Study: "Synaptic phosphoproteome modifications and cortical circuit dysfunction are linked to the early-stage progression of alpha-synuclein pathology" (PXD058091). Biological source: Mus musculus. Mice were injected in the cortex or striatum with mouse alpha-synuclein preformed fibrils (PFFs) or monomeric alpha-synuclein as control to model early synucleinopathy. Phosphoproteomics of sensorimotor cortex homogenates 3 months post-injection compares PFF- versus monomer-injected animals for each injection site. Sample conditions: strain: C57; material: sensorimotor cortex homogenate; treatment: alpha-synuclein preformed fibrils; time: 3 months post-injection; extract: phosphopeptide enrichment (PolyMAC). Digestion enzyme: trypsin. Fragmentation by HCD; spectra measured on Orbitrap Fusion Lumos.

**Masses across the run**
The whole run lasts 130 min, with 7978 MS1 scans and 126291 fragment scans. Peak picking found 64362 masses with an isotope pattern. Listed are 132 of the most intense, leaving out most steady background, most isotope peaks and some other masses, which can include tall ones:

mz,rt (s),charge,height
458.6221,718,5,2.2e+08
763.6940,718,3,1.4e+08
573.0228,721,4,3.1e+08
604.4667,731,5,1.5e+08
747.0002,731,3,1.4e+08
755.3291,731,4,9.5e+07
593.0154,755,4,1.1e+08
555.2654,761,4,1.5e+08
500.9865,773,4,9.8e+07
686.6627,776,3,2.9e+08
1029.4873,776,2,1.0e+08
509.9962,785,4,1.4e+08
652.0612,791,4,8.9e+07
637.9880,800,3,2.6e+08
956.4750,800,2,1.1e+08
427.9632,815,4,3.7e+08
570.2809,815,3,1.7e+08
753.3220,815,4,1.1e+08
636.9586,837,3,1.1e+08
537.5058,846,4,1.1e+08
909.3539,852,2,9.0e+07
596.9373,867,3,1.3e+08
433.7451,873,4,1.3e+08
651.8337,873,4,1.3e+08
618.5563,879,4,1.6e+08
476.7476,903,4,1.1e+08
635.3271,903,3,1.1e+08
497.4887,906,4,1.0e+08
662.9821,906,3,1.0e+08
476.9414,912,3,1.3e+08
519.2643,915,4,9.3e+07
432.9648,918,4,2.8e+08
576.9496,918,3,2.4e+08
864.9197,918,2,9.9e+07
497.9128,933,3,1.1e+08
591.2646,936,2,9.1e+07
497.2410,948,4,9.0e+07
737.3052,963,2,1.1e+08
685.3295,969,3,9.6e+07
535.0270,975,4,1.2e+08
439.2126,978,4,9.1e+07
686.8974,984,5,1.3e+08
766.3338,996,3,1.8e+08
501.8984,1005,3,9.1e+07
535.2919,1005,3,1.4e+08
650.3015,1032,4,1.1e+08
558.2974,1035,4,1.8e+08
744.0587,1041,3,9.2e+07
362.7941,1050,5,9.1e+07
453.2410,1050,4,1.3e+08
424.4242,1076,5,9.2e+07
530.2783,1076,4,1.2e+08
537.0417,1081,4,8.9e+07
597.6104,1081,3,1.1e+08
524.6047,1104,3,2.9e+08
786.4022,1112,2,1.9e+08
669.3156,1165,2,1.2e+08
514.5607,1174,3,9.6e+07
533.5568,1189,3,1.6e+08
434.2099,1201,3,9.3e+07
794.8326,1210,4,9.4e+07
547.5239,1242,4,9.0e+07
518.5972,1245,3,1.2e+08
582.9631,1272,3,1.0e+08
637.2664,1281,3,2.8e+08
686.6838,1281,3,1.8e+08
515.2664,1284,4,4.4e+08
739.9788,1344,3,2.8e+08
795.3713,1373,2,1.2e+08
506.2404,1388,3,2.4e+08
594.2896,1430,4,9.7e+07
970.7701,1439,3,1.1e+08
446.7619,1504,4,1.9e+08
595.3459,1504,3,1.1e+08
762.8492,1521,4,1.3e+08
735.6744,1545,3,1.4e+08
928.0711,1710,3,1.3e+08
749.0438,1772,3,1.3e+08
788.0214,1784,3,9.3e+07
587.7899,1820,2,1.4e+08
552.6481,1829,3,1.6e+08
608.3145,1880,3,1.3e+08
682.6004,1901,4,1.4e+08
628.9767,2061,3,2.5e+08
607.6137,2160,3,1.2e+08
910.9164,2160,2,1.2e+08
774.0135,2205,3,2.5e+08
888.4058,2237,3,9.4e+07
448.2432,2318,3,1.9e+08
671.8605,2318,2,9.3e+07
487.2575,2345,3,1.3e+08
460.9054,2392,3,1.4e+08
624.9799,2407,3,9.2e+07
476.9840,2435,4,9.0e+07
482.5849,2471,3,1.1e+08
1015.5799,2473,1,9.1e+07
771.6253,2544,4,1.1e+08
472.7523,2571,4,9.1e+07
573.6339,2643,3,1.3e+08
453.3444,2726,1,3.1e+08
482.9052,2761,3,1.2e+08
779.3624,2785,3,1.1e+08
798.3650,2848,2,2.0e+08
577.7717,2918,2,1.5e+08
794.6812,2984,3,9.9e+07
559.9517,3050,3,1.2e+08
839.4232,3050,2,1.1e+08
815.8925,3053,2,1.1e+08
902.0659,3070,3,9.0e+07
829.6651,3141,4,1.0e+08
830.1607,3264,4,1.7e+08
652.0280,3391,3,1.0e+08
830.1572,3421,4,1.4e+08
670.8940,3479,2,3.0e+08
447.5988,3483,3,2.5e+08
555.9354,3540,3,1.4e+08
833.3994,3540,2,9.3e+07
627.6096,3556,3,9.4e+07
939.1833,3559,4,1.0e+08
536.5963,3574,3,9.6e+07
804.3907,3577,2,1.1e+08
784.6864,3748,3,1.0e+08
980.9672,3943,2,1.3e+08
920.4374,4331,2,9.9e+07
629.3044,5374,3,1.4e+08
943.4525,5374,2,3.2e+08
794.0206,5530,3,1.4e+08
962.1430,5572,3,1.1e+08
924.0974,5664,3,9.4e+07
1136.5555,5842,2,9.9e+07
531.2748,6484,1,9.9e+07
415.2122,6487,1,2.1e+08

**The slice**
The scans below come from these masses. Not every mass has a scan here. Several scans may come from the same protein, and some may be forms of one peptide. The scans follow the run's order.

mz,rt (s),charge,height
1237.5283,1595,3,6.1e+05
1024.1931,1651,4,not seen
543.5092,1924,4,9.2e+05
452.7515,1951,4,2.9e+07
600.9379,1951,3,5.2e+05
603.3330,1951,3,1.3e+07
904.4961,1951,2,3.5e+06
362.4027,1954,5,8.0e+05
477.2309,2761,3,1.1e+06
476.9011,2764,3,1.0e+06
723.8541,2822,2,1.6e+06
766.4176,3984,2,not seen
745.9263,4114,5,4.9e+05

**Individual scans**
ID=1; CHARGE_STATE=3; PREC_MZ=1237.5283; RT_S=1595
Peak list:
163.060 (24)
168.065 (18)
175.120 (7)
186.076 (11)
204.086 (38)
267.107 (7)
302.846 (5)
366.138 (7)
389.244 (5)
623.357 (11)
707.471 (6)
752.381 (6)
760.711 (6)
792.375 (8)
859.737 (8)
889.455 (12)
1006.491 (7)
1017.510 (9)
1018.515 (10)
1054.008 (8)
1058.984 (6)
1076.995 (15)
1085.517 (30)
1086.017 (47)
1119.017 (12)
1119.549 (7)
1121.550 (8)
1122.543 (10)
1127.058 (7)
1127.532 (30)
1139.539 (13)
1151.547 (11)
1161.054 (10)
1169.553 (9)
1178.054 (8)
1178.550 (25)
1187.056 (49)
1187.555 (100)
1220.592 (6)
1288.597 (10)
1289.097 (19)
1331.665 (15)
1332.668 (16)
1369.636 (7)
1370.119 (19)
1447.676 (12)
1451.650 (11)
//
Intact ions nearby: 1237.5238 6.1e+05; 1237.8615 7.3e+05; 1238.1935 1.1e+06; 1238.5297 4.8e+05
Fragment matches:
175.120,y1 +R
389.244,y3 +LT
623.357,y5 +FS
752.381,y6 +E
889.455,y7 +H
1017.510,y8 +Q
1331.665,y11 +NSI
267.107,b2 +HE
168.065,oxonium HexNAc-2H2O
186.076,oxonium HexNAc-H2O
204.086,oxonium HexNAc
366.138,oxonium HexHexNAc
1085.517,Y0^2+
1187.056,Y1^2+
1288.597,Y2^2+
1369.636,Y3^2+
1018.515,y8 isotope
1086.017,Y0^2+ isotope
1187.555,Y1^2+ isotope
1289.097,Y2^2+ isotope
1332.668,y11 isotope
Candidate peptides:
1. HEN[+1540.5285]NTKDNSIQHEFSLTR	90%
Protein: Thy-1 membrane glycoprotein (Thy1, P01831)

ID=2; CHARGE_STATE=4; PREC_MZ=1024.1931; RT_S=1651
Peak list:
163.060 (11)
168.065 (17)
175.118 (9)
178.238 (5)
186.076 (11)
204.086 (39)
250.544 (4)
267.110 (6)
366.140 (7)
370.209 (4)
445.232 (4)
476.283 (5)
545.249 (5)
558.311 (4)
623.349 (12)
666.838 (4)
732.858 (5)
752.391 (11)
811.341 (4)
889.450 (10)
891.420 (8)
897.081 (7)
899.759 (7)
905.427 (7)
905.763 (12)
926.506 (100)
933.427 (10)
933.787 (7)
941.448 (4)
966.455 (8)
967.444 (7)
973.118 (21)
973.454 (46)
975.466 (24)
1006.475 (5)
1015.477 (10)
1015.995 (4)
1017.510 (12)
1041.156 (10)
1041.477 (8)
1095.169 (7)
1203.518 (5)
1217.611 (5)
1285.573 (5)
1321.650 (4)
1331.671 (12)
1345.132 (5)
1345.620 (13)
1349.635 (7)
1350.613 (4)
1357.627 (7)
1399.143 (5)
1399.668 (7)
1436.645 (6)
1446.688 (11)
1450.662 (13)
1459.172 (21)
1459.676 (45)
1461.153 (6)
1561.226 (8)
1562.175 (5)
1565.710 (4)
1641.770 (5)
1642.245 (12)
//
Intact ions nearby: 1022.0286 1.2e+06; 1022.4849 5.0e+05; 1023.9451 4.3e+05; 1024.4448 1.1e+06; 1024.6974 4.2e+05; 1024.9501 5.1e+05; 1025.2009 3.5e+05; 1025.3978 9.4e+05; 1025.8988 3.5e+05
Fragment matches:
175.118,y1 +R
476.283,y4 +SLT
623.349,y5 +F
752.391,y6 +E
889.450,y7 +H
445.232,y7^2+
1017.510,y8 +Q
1217.611,y10 +SI
1331.671,y11 +N
1446.688,y12 +D
545.249,b4
811.341,b6 +HE
168.065,oxonium HexNAc-2H2O
186.076,oxonium HexNAc-H2O
204.086,oxonium HexNAc
366.140,oxonium HexHexNAc
905.427,Y0^3+
973.118,Y1^3+
1357.627,Y0^2+
1459.172,Y1^2+
905.763,Y0^3+ isotope
973.454,Y1^3+ isotope
1459.676,Y1^2+ isotope
Candidate peptides:
1. LDC[+57.0215]RHEN[+1378.4757]NTKDNSIQHEFSLTR picked at isotope +1	90%
Protein: Thy-1 membrane glycoprotein (Thy1, P01831)

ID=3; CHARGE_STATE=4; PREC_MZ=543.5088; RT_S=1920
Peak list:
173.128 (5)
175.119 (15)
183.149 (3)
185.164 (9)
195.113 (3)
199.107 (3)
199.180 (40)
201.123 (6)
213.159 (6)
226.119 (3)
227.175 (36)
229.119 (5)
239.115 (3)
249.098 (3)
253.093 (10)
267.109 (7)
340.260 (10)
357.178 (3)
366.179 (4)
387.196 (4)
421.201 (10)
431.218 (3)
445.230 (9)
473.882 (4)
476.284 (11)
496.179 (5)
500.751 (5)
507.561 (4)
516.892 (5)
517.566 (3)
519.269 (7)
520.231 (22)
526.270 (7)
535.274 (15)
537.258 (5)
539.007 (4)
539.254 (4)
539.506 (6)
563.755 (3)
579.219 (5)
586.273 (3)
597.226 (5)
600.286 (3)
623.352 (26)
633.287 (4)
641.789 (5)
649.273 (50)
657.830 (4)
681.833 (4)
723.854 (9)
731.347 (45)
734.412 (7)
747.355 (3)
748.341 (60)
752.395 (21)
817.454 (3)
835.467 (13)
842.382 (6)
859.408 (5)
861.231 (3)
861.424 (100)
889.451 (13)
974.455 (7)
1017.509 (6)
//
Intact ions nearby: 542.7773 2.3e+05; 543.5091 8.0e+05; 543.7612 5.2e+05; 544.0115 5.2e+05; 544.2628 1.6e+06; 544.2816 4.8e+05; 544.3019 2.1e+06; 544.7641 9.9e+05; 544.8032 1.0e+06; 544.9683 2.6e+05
Fragment matches:
175.119,y1 +R
476.284,y4 +SLT
623.352,y5 +F
752.395,y6 +E
889.451,y7 +H
445.230,y7^2+
1017.509,y8 +Q
723.854,y12^2+
267.109,b2 +HE
496.179,b4 +NN[+0.9840]
597.226,b5 +T
641.789,b11^2+
473.882,b12^3+ +H
516.892,b13^3+ +E
500.751,y8-NH3^2+
657.830,y11-NH3^2+
249.098,b2-H2O
579.219,b5-H2O
239.115,a2
539.007,precursor-H2O^4+
539.254,precursor-NH3^4+
539.506,precursor-NH3^4+ isotope
Candidate peptides:
1. HENN[+0.9840]TKDNSIQHEFSLTR	55%
2. HEN[+0.9840]NTKDNSIQHEFSLTR	45%
These differ only in where the modification sits.
Protein: Thy-1 membrane glycoprotein (Thy1, P01831)

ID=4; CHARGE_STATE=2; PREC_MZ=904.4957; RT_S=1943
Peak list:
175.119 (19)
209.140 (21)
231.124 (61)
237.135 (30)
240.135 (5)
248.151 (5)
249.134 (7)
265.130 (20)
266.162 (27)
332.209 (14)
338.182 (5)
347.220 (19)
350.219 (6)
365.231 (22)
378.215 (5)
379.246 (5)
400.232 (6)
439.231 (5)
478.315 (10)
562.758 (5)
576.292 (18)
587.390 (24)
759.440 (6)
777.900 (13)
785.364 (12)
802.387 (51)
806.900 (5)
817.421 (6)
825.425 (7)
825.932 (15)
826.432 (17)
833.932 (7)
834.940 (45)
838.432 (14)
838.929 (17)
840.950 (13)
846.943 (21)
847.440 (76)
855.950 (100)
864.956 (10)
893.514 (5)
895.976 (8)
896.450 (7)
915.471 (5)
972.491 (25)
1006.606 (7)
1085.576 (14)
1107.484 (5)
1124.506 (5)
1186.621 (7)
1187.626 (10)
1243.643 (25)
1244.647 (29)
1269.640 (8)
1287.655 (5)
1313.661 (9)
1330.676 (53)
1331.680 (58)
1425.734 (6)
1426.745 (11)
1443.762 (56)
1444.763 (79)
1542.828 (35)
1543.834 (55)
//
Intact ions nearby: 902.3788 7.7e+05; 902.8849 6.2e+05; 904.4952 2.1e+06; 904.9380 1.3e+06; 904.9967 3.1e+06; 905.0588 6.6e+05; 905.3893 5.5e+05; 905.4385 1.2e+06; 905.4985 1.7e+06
Fragment matches:
175.119,y1 +R
338.182,y2 +Y
439.231,y3 +T
576.292,y4 +H
802.387,y6 +PE
915.471,y7 +I
972.491,y8 +G
1085.576,y9 +L
1186.621,y10 +T
1243.643,y11 +G
1330.676,y12 +S
1443.762,y13 +L
1542.828,y14 +V
266.162,b2 +KH
365.231,b3 +V
478.315,b4 +L
893.514,b9
1006.606,b10 +I
785.364,y6-NH3
1313.661,y12-NH3
1426.745,y13-NH3
248.151,b2-H2O
249.134,b2-NH3
347.220,b3-H2O
895.976,precursor-NH3^2+
350.219,int(HVL)
1187.626,y10 isotope
1244.647,y11 isotope
1331.680,y12 isotope
1444.763,y13 isotope
1543.834,y14 isotope
Candidate peptides:
1. KHVLSGTLGIPEHTYR	99%
Protein: Thy-1 membrane glycoprotein (Thy1, P01831)

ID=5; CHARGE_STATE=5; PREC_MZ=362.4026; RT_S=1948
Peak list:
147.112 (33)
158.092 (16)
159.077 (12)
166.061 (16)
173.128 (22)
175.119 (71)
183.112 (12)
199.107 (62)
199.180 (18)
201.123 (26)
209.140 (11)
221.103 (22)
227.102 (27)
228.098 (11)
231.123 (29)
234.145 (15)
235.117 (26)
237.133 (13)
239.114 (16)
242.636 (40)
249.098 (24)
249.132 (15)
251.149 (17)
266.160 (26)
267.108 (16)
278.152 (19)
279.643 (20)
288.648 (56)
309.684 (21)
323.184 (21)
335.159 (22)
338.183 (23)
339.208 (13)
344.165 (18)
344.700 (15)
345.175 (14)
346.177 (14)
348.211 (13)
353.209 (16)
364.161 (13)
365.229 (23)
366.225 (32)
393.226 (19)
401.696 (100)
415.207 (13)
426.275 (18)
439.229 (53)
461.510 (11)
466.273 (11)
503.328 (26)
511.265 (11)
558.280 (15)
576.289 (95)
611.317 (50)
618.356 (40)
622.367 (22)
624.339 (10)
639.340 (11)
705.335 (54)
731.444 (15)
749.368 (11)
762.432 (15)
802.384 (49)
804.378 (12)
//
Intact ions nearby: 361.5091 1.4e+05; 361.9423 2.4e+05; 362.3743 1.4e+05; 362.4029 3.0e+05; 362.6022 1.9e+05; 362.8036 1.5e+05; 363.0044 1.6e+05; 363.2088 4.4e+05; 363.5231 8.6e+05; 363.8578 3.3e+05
Same neutral mass as scan 4, in a different charge state and at about the same time. Recurring here: that scan's b2, b3, y1, y2, y3, y4 and y6.
Fragment matches:
175.119,y1 +R
338.183,y2 +Y
439.229,y3 +T
576.289,y4 +H
288.648,y4^2+
705.335,y5 +E
802.384,y6 +P
401.696,y6^2+
266.160,b2 +KH
365.229,b3 +V
622.367,b6 +LSG
158.092,y1-NH3
558.280,y4-H2O
279.643,y4-H2O^2+
344.165,y5-H2O^2+
249.132,b2-NH3
353.209,b7-H2O^2+
159.077,int(GT)
173.128,int(LS-CO)
183.112,int(LS-H2O)
199.107,int(PE-CO)
201.123,int(LS)
209.140,int(HV-CO)
221.103,int(HT-H2O)
227.102,int(PE)
237.133,int(HV)
239.114,int(HT)
249.098,int(EH-H2O)
267.108,int(EH)
364.161,int(PEH)
Candidate peptides:
1. KHVLSGTLGIPEHTYR	99%
Protein: Thy-1 membrane glycoprotein (Thy1, P01831)

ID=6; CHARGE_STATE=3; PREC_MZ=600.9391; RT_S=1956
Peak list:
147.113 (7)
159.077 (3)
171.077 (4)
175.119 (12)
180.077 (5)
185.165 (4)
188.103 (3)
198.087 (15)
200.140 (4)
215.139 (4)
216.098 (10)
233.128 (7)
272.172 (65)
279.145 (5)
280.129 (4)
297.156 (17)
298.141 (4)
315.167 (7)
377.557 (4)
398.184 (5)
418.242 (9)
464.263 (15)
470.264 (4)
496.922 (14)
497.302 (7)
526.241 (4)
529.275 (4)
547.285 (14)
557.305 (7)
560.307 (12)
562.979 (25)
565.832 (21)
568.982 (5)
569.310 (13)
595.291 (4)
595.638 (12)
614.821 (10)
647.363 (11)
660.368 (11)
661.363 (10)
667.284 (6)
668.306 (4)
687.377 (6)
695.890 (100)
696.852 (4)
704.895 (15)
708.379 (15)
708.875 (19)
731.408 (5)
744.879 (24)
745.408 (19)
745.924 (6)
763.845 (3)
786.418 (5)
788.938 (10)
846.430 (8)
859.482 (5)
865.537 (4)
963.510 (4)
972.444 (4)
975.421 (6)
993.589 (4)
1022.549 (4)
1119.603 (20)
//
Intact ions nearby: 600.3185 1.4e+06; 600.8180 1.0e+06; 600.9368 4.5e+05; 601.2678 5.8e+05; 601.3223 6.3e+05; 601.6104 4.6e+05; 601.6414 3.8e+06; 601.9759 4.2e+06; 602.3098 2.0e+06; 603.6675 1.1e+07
Fragment matches:
175.119,y1 +R
418.242,y4 +TAA
547.285,y5 +E
660.368,y6 +L
731.408,y7 +A
846.430,y8 +D
667.284,b5
529.275,y5-H2O
569.310,b5-H3PO4
Candidate peptides:
1. TRS[+79.9663]LEC[+57.0215]QDALETAAR	50%
2. T[+79.9663]RSLEC[+57.0215]QDALETAAR	40%
These differ only in where the modification sits.
Protein: ATP-binding cassette sub-family C member 5 (Abcc5, Q9R1X5)

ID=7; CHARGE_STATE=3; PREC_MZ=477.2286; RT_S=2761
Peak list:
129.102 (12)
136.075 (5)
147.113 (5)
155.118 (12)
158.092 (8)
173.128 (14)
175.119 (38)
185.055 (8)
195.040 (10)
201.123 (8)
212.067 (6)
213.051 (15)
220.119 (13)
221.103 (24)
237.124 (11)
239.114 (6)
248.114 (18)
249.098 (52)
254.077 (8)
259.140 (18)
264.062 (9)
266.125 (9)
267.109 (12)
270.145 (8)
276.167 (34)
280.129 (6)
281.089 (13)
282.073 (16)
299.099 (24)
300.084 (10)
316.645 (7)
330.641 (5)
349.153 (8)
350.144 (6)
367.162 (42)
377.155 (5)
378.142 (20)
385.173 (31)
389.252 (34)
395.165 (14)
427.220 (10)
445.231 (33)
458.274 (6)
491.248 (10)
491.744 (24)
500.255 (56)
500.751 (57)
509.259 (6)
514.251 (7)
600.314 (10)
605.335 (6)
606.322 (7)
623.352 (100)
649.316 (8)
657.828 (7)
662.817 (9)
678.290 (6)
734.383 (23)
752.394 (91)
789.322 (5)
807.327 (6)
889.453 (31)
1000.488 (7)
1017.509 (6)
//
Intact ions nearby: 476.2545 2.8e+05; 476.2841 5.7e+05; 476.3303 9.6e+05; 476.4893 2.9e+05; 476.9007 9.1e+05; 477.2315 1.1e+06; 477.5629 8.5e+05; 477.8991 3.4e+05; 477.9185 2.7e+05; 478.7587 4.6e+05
Fragment matches:
175.119,y1 +R
276.167,y2 +T
389.252,y3 +L
623.352,y5 +FS
752.394,y6 +E
889.453,y7 +H
445.231,y7^2+
1017.509,y8 +Q
509.259,y8^2+
657.828,y11^2+ +N[-17.0265]SI
213.051,b2 +DN[-17.0265]
300.084,b3 +S
678.290,b6 +IQH
807.327,b7 +E
158.092,y1-NH3
259.140,y2-NH3
458.274,y4-H2O
606.322,y5-NH3
734.383,y6-H2O
1000.488,y8-NH3
500.255,y8-H2O^2+
500.751,y8-NH3^2+
600.314,y10-H2O^2+
649.316,y11-NH3^2+
195.040,b2-H2O
282.073,b3-H2O
330.641,b6-H2O^2+
789.322,b7-H2O
395.165,b7-H2O^2+
185.055,a2
173.128,int(SI-CO)
201.123,int(SI)
239.114,int(HE-CO)
249.098,int(HE-H2O)
266.125,int(QH)
267.109,int(HE)
Candidate peptides:
1. DN[-17.0265]SIQHEFSLTR	75%
Protein: Thy-1 membrane glycoprotein (Thy1, P01831), if the peptide is right

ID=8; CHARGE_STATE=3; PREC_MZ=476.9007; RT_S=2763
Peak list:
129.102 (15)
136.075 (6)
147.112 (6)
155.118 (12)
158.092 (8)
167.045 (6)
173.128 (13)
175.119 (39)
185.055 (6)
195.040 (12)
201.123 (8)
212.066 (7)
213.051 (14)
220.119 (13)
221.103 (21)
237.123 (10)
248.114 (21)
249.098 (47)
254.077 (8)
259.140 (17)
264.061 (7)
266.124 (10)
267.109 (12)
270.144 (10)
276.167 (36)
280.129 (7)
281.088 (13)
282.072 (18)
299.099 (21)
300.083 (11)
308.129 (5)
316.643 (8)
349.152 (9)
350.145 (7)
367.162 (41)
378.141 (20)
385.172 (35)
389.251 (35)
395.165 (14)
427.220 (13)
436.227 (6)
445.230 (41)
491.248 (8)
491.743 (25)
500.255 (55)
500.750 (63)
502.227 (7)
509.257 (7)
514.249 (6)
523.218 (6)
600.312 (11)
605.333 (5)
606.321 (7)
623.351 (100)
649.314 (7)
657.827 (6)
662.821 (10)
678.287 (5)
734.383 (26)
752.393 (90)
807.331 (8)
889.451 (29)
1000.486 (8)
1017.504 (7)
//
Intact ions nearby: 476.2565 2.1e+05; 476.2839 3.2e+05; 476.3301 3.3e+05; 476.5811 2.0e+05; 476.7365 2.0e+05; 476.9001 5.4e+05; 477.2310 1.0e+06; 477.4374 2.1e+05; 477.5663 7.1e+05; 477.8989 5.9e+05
Fragment matches:
175.119,y1 +R
276.167,y2 +T
389.251,y3 +L
623.351,y5 +FS
752.393,y6 +E
889.451,y7 +H
445.230,y7^2+
1017.504,y8 +Q
509.257,y8^2+
600.312,y10^2+ +S[-18.0106]I
299.099,b3 +DNS[-18.0106]
158.092,y1-NH3
259.140,y2-NH3
606.321,y5-NH3
734.383,y6-H2O
436.227,y7-H2O^2+
1000.486,y8-NH3
500.255,y8-H2O^2+
500.750,y8-NH3^2+
212.066,b2-H2O
213.051,b2-NH3
281.088,b3-H2O
282.072,b3-NH3
523.218,b5-NH3
395.165,b7-NH3^2+
173.128,int(SL-CO)
201.123,int(SL)
249.098,int(HE-H2O)
266.124,int(QH)
267.109,int(HE)
Candidate peptides:
1. DNS[-18.0106]IQHEFSLTR	65%
2. D[-18.0106]NSIQHEFSLTR	20%
These differ only in where the modification sits.
Protein: Thy-1 membrane glycoprotein (Thy1, P01831)

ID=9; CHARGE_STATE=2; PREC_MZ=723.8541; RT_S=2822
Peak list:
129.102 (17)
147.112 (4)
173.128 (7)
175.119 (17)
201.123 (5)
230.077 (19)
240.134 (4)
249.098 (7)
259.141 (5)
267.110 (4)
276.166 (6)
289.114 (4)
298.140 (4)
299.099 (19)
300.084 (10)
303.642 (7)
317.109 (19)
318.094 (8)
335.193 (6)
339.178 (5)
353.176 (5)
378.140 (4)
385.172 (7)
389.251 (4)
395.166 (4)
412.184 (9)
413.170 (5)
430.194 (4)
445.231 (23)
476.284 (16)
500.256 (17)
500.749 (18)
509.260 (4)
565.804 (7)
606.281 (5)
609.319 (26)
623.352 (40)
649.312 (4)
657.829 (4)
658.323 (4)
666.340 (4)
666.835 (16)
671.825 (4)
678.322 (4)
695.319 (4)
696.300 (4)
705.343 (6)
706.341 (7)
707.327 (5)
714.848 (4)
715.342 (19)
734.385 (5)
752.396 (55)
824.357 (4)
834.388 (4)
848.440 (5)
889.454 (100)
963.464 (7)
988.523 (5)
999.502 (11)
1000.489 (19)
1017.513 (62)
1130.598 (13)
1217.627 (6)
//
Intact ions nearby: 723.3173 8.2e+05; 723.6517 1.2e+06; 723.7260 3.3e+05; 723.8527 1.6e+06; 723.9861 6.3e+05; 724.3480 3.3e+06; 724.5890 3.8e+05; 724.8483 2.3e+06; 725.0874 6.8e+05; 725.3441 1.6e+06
Fragment matches:
175.119,y1 +R
276.166,y2 +T
389.251,y3 +L
476.284,y4 +S
623.352,y5 +F
752.396,y6 +E
889.454,y7 +H
445.231,y7^2+
1017.513,y8 +Q
509.260,y8^2+
1130.598,y9 +I
565.804,y9^2+
1217.627,y10 +S
609.319,y10^2+
666.340,y11^2+ +N
230.077,b2 +DN
317.109,b3 +S
430.194,b4 +I
695.319,b6 +QH
824.357,b7 +E
259.141,y2-NH3
734.385,y6-H2O
999.502,y8-H2O
1000.489,y8-NH3
500.256,y8-H2O^2+
500.749,y8-NH3^2+
657.829,y11-NH3^2+
299.099,b3-H2O
300.084,b3-NH3
412.184,b4-H2O
413.170,b4-NH3
289.114,a3
714.848,precursor-H2O^2+
715.342,precursor-NH3^2+
173.128,int(SI-CO)
201.123,int(SI)
249.098,int(HE-H2O)
267.110,int(HE)
395.166,int(QHE)
Candidate peptides:
1. DNSIQHEFSLTR	99%
Protein: Thy-1 membrane glycoprotein (Thy1, P01831)

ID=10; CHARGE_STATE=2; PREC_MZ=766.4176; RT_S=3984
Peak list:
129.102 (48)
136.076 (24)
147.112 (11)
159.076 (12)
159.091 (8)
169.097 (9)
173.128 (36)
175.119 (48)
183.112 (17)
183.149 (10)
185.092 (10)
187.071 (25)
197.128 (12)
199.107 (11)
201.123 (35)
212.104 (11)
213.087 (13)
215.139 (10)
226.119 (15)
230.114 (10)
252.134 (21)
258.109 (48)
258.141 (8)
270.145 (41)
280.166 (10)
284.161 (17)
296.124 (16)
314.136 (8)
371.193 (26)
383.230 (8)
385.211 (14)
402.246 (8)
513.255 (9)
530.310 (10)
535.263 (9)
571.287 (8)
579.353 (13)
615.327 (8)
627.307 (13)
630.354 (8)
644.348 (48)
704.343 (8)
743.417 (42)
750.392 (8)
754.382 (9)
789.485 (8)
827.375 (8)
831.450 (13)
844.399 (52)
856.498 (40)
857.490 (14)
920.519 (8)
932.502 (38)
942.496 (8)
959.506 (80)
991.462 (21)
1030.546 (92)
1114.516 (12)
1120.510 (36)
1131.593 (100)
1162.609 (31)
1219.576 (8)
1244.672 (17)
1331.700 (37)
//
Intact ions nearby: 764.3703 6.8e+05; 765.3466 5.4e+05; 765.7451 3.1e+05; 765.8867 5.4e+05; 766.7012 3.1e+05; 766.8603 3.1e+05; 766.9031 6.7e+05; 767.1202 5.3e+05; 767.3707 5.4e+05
Fragment matches:
175.119,y1 +R
402.246,y3 +NL
530.310,y4 +Q
644.348,y5 +N
743.417,y6 +V
856.498,y7 +L
959.506,y8 +C
1030.546,y9 +A
1131.593,y10 +T
1244.672,y11 +L
1331.700,y12 +S
201.123,b2 +VT
183.112,b2-H2O
270.145,b3-H2O
383.230,b4-H2O
173.128,a2
197.128,int(LT-H2O)
215.139,int(LT)
Candidate peptides:
1. VTSLTACLVNQNLR	99%
Protein: Thy-1 membrane glycoprotein (Thy1, P01831)

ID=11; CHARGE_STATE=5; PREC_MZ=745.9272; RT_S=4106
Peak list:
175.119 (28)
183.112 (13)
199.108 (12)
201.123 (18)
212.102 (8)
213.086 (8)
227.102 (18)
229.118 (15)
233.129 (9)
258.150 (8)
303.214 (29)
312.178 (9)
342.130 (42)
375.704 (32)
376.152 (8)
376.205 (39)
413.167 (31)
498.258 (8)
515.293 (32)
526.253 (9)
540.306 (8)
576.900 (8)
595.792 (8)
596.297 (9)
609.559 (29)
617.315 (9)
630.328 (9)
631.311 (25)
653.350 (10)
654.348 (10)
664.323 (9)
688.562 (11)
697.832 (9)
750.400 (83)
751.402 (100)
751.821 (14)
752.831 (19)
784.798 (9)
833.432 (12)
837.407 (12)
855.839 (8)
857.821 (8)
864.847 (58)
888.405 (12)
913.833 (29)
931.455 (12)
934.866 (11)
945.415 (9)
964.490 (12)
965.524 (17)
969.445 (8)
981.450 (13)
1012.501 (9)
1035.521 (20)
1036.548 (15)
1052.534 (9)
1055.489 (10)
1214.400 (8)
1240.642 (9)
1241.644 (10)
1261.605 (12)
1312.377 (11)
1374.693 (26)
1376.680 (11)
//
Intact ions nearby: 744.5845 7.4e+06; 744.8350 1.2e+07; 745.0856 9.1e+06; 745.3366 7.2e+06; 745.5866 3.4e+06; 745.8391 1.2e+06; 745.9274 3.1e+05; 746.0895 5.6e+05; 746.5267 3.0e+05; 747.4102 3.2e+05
Fragment matches:
175.119,y1 +R
303.214,y2 +K
515.293,y4 +PD
258.150,y4^2+
630.328,y5 +D
888.405,y7 +EE
913.833,y15^2+
609.559,y15^3+
595.792,b11^2+
1261.605,b12 +A
631.311,b12^2+
1374.693,b13 +I
864.847,y15-H3PO4^2+
342.130,int(PED)
413.167,int(PEDA)
526.253,int(PEDAI)
596.297,b11^2+ isotope
Candidate peptides:
1. MLPHAPGVQMQAIPEDAIPEES[+79.9663]GDEDEEDPDKR	90%
Protein: Histone deacetylase 1 (Hdac1, O09106)

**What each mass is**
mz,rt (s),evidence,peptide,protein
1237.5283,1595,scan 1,HEN[+1540.5285]NTKDNSIQHEFSLTR,Thy1
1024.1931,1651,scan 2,LDC[+57.0215]RHEN[+1378.4757]NTKDNSIQHEFSLTR picked at isotope +1,Thy1
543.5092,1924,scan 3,HENN[+0.9840]TKDNSIQHEFSLTR (site uncertain),Thy1
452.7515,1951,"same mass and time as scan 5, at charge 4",KHVLSGTLGIPEHTYR,Thy1
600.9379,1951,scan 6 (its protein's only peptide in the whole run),TRS[+79.9663]LEC[+57.0215]QDALETAAR (site uncertain),Abcc5 (rests on one peptide)
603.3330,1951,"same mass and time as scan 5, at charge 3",KHVLSGTLGIPEHTYR,Thy1
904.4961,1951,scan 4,KHVLSGTLGIPEHTYR,Thy1
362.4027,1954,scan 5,KHVLSGTLGIPEHTYR,Thy1
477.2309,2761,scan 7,DN[-17.0265]SIQHEFSLTR (uncertain),"Thy1, if the peptide is right"
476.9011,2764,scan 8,DNS[-18.0106]IQHEFSLTR (site uncertain),Thy1
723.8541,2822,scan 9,DNSIQHEFSLTR,Thy1
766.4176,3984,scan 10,VTSLTACLVNQNLR,Thy1
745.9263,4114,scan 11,MLPHAPGVQMQAIPEDAIPEES[+79.9663]GDEDEEDPDKR,Hdac1

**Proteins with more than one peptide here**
- Scans 1, 2, 3, 4, 5, 8, 9 and 10: 5 peptides of Thy-1 membrane glycoprotein (Thy1, P01831). These scans cover residues 22-57 and 61-76 of its 162 residues. Scan 7 may belong here too.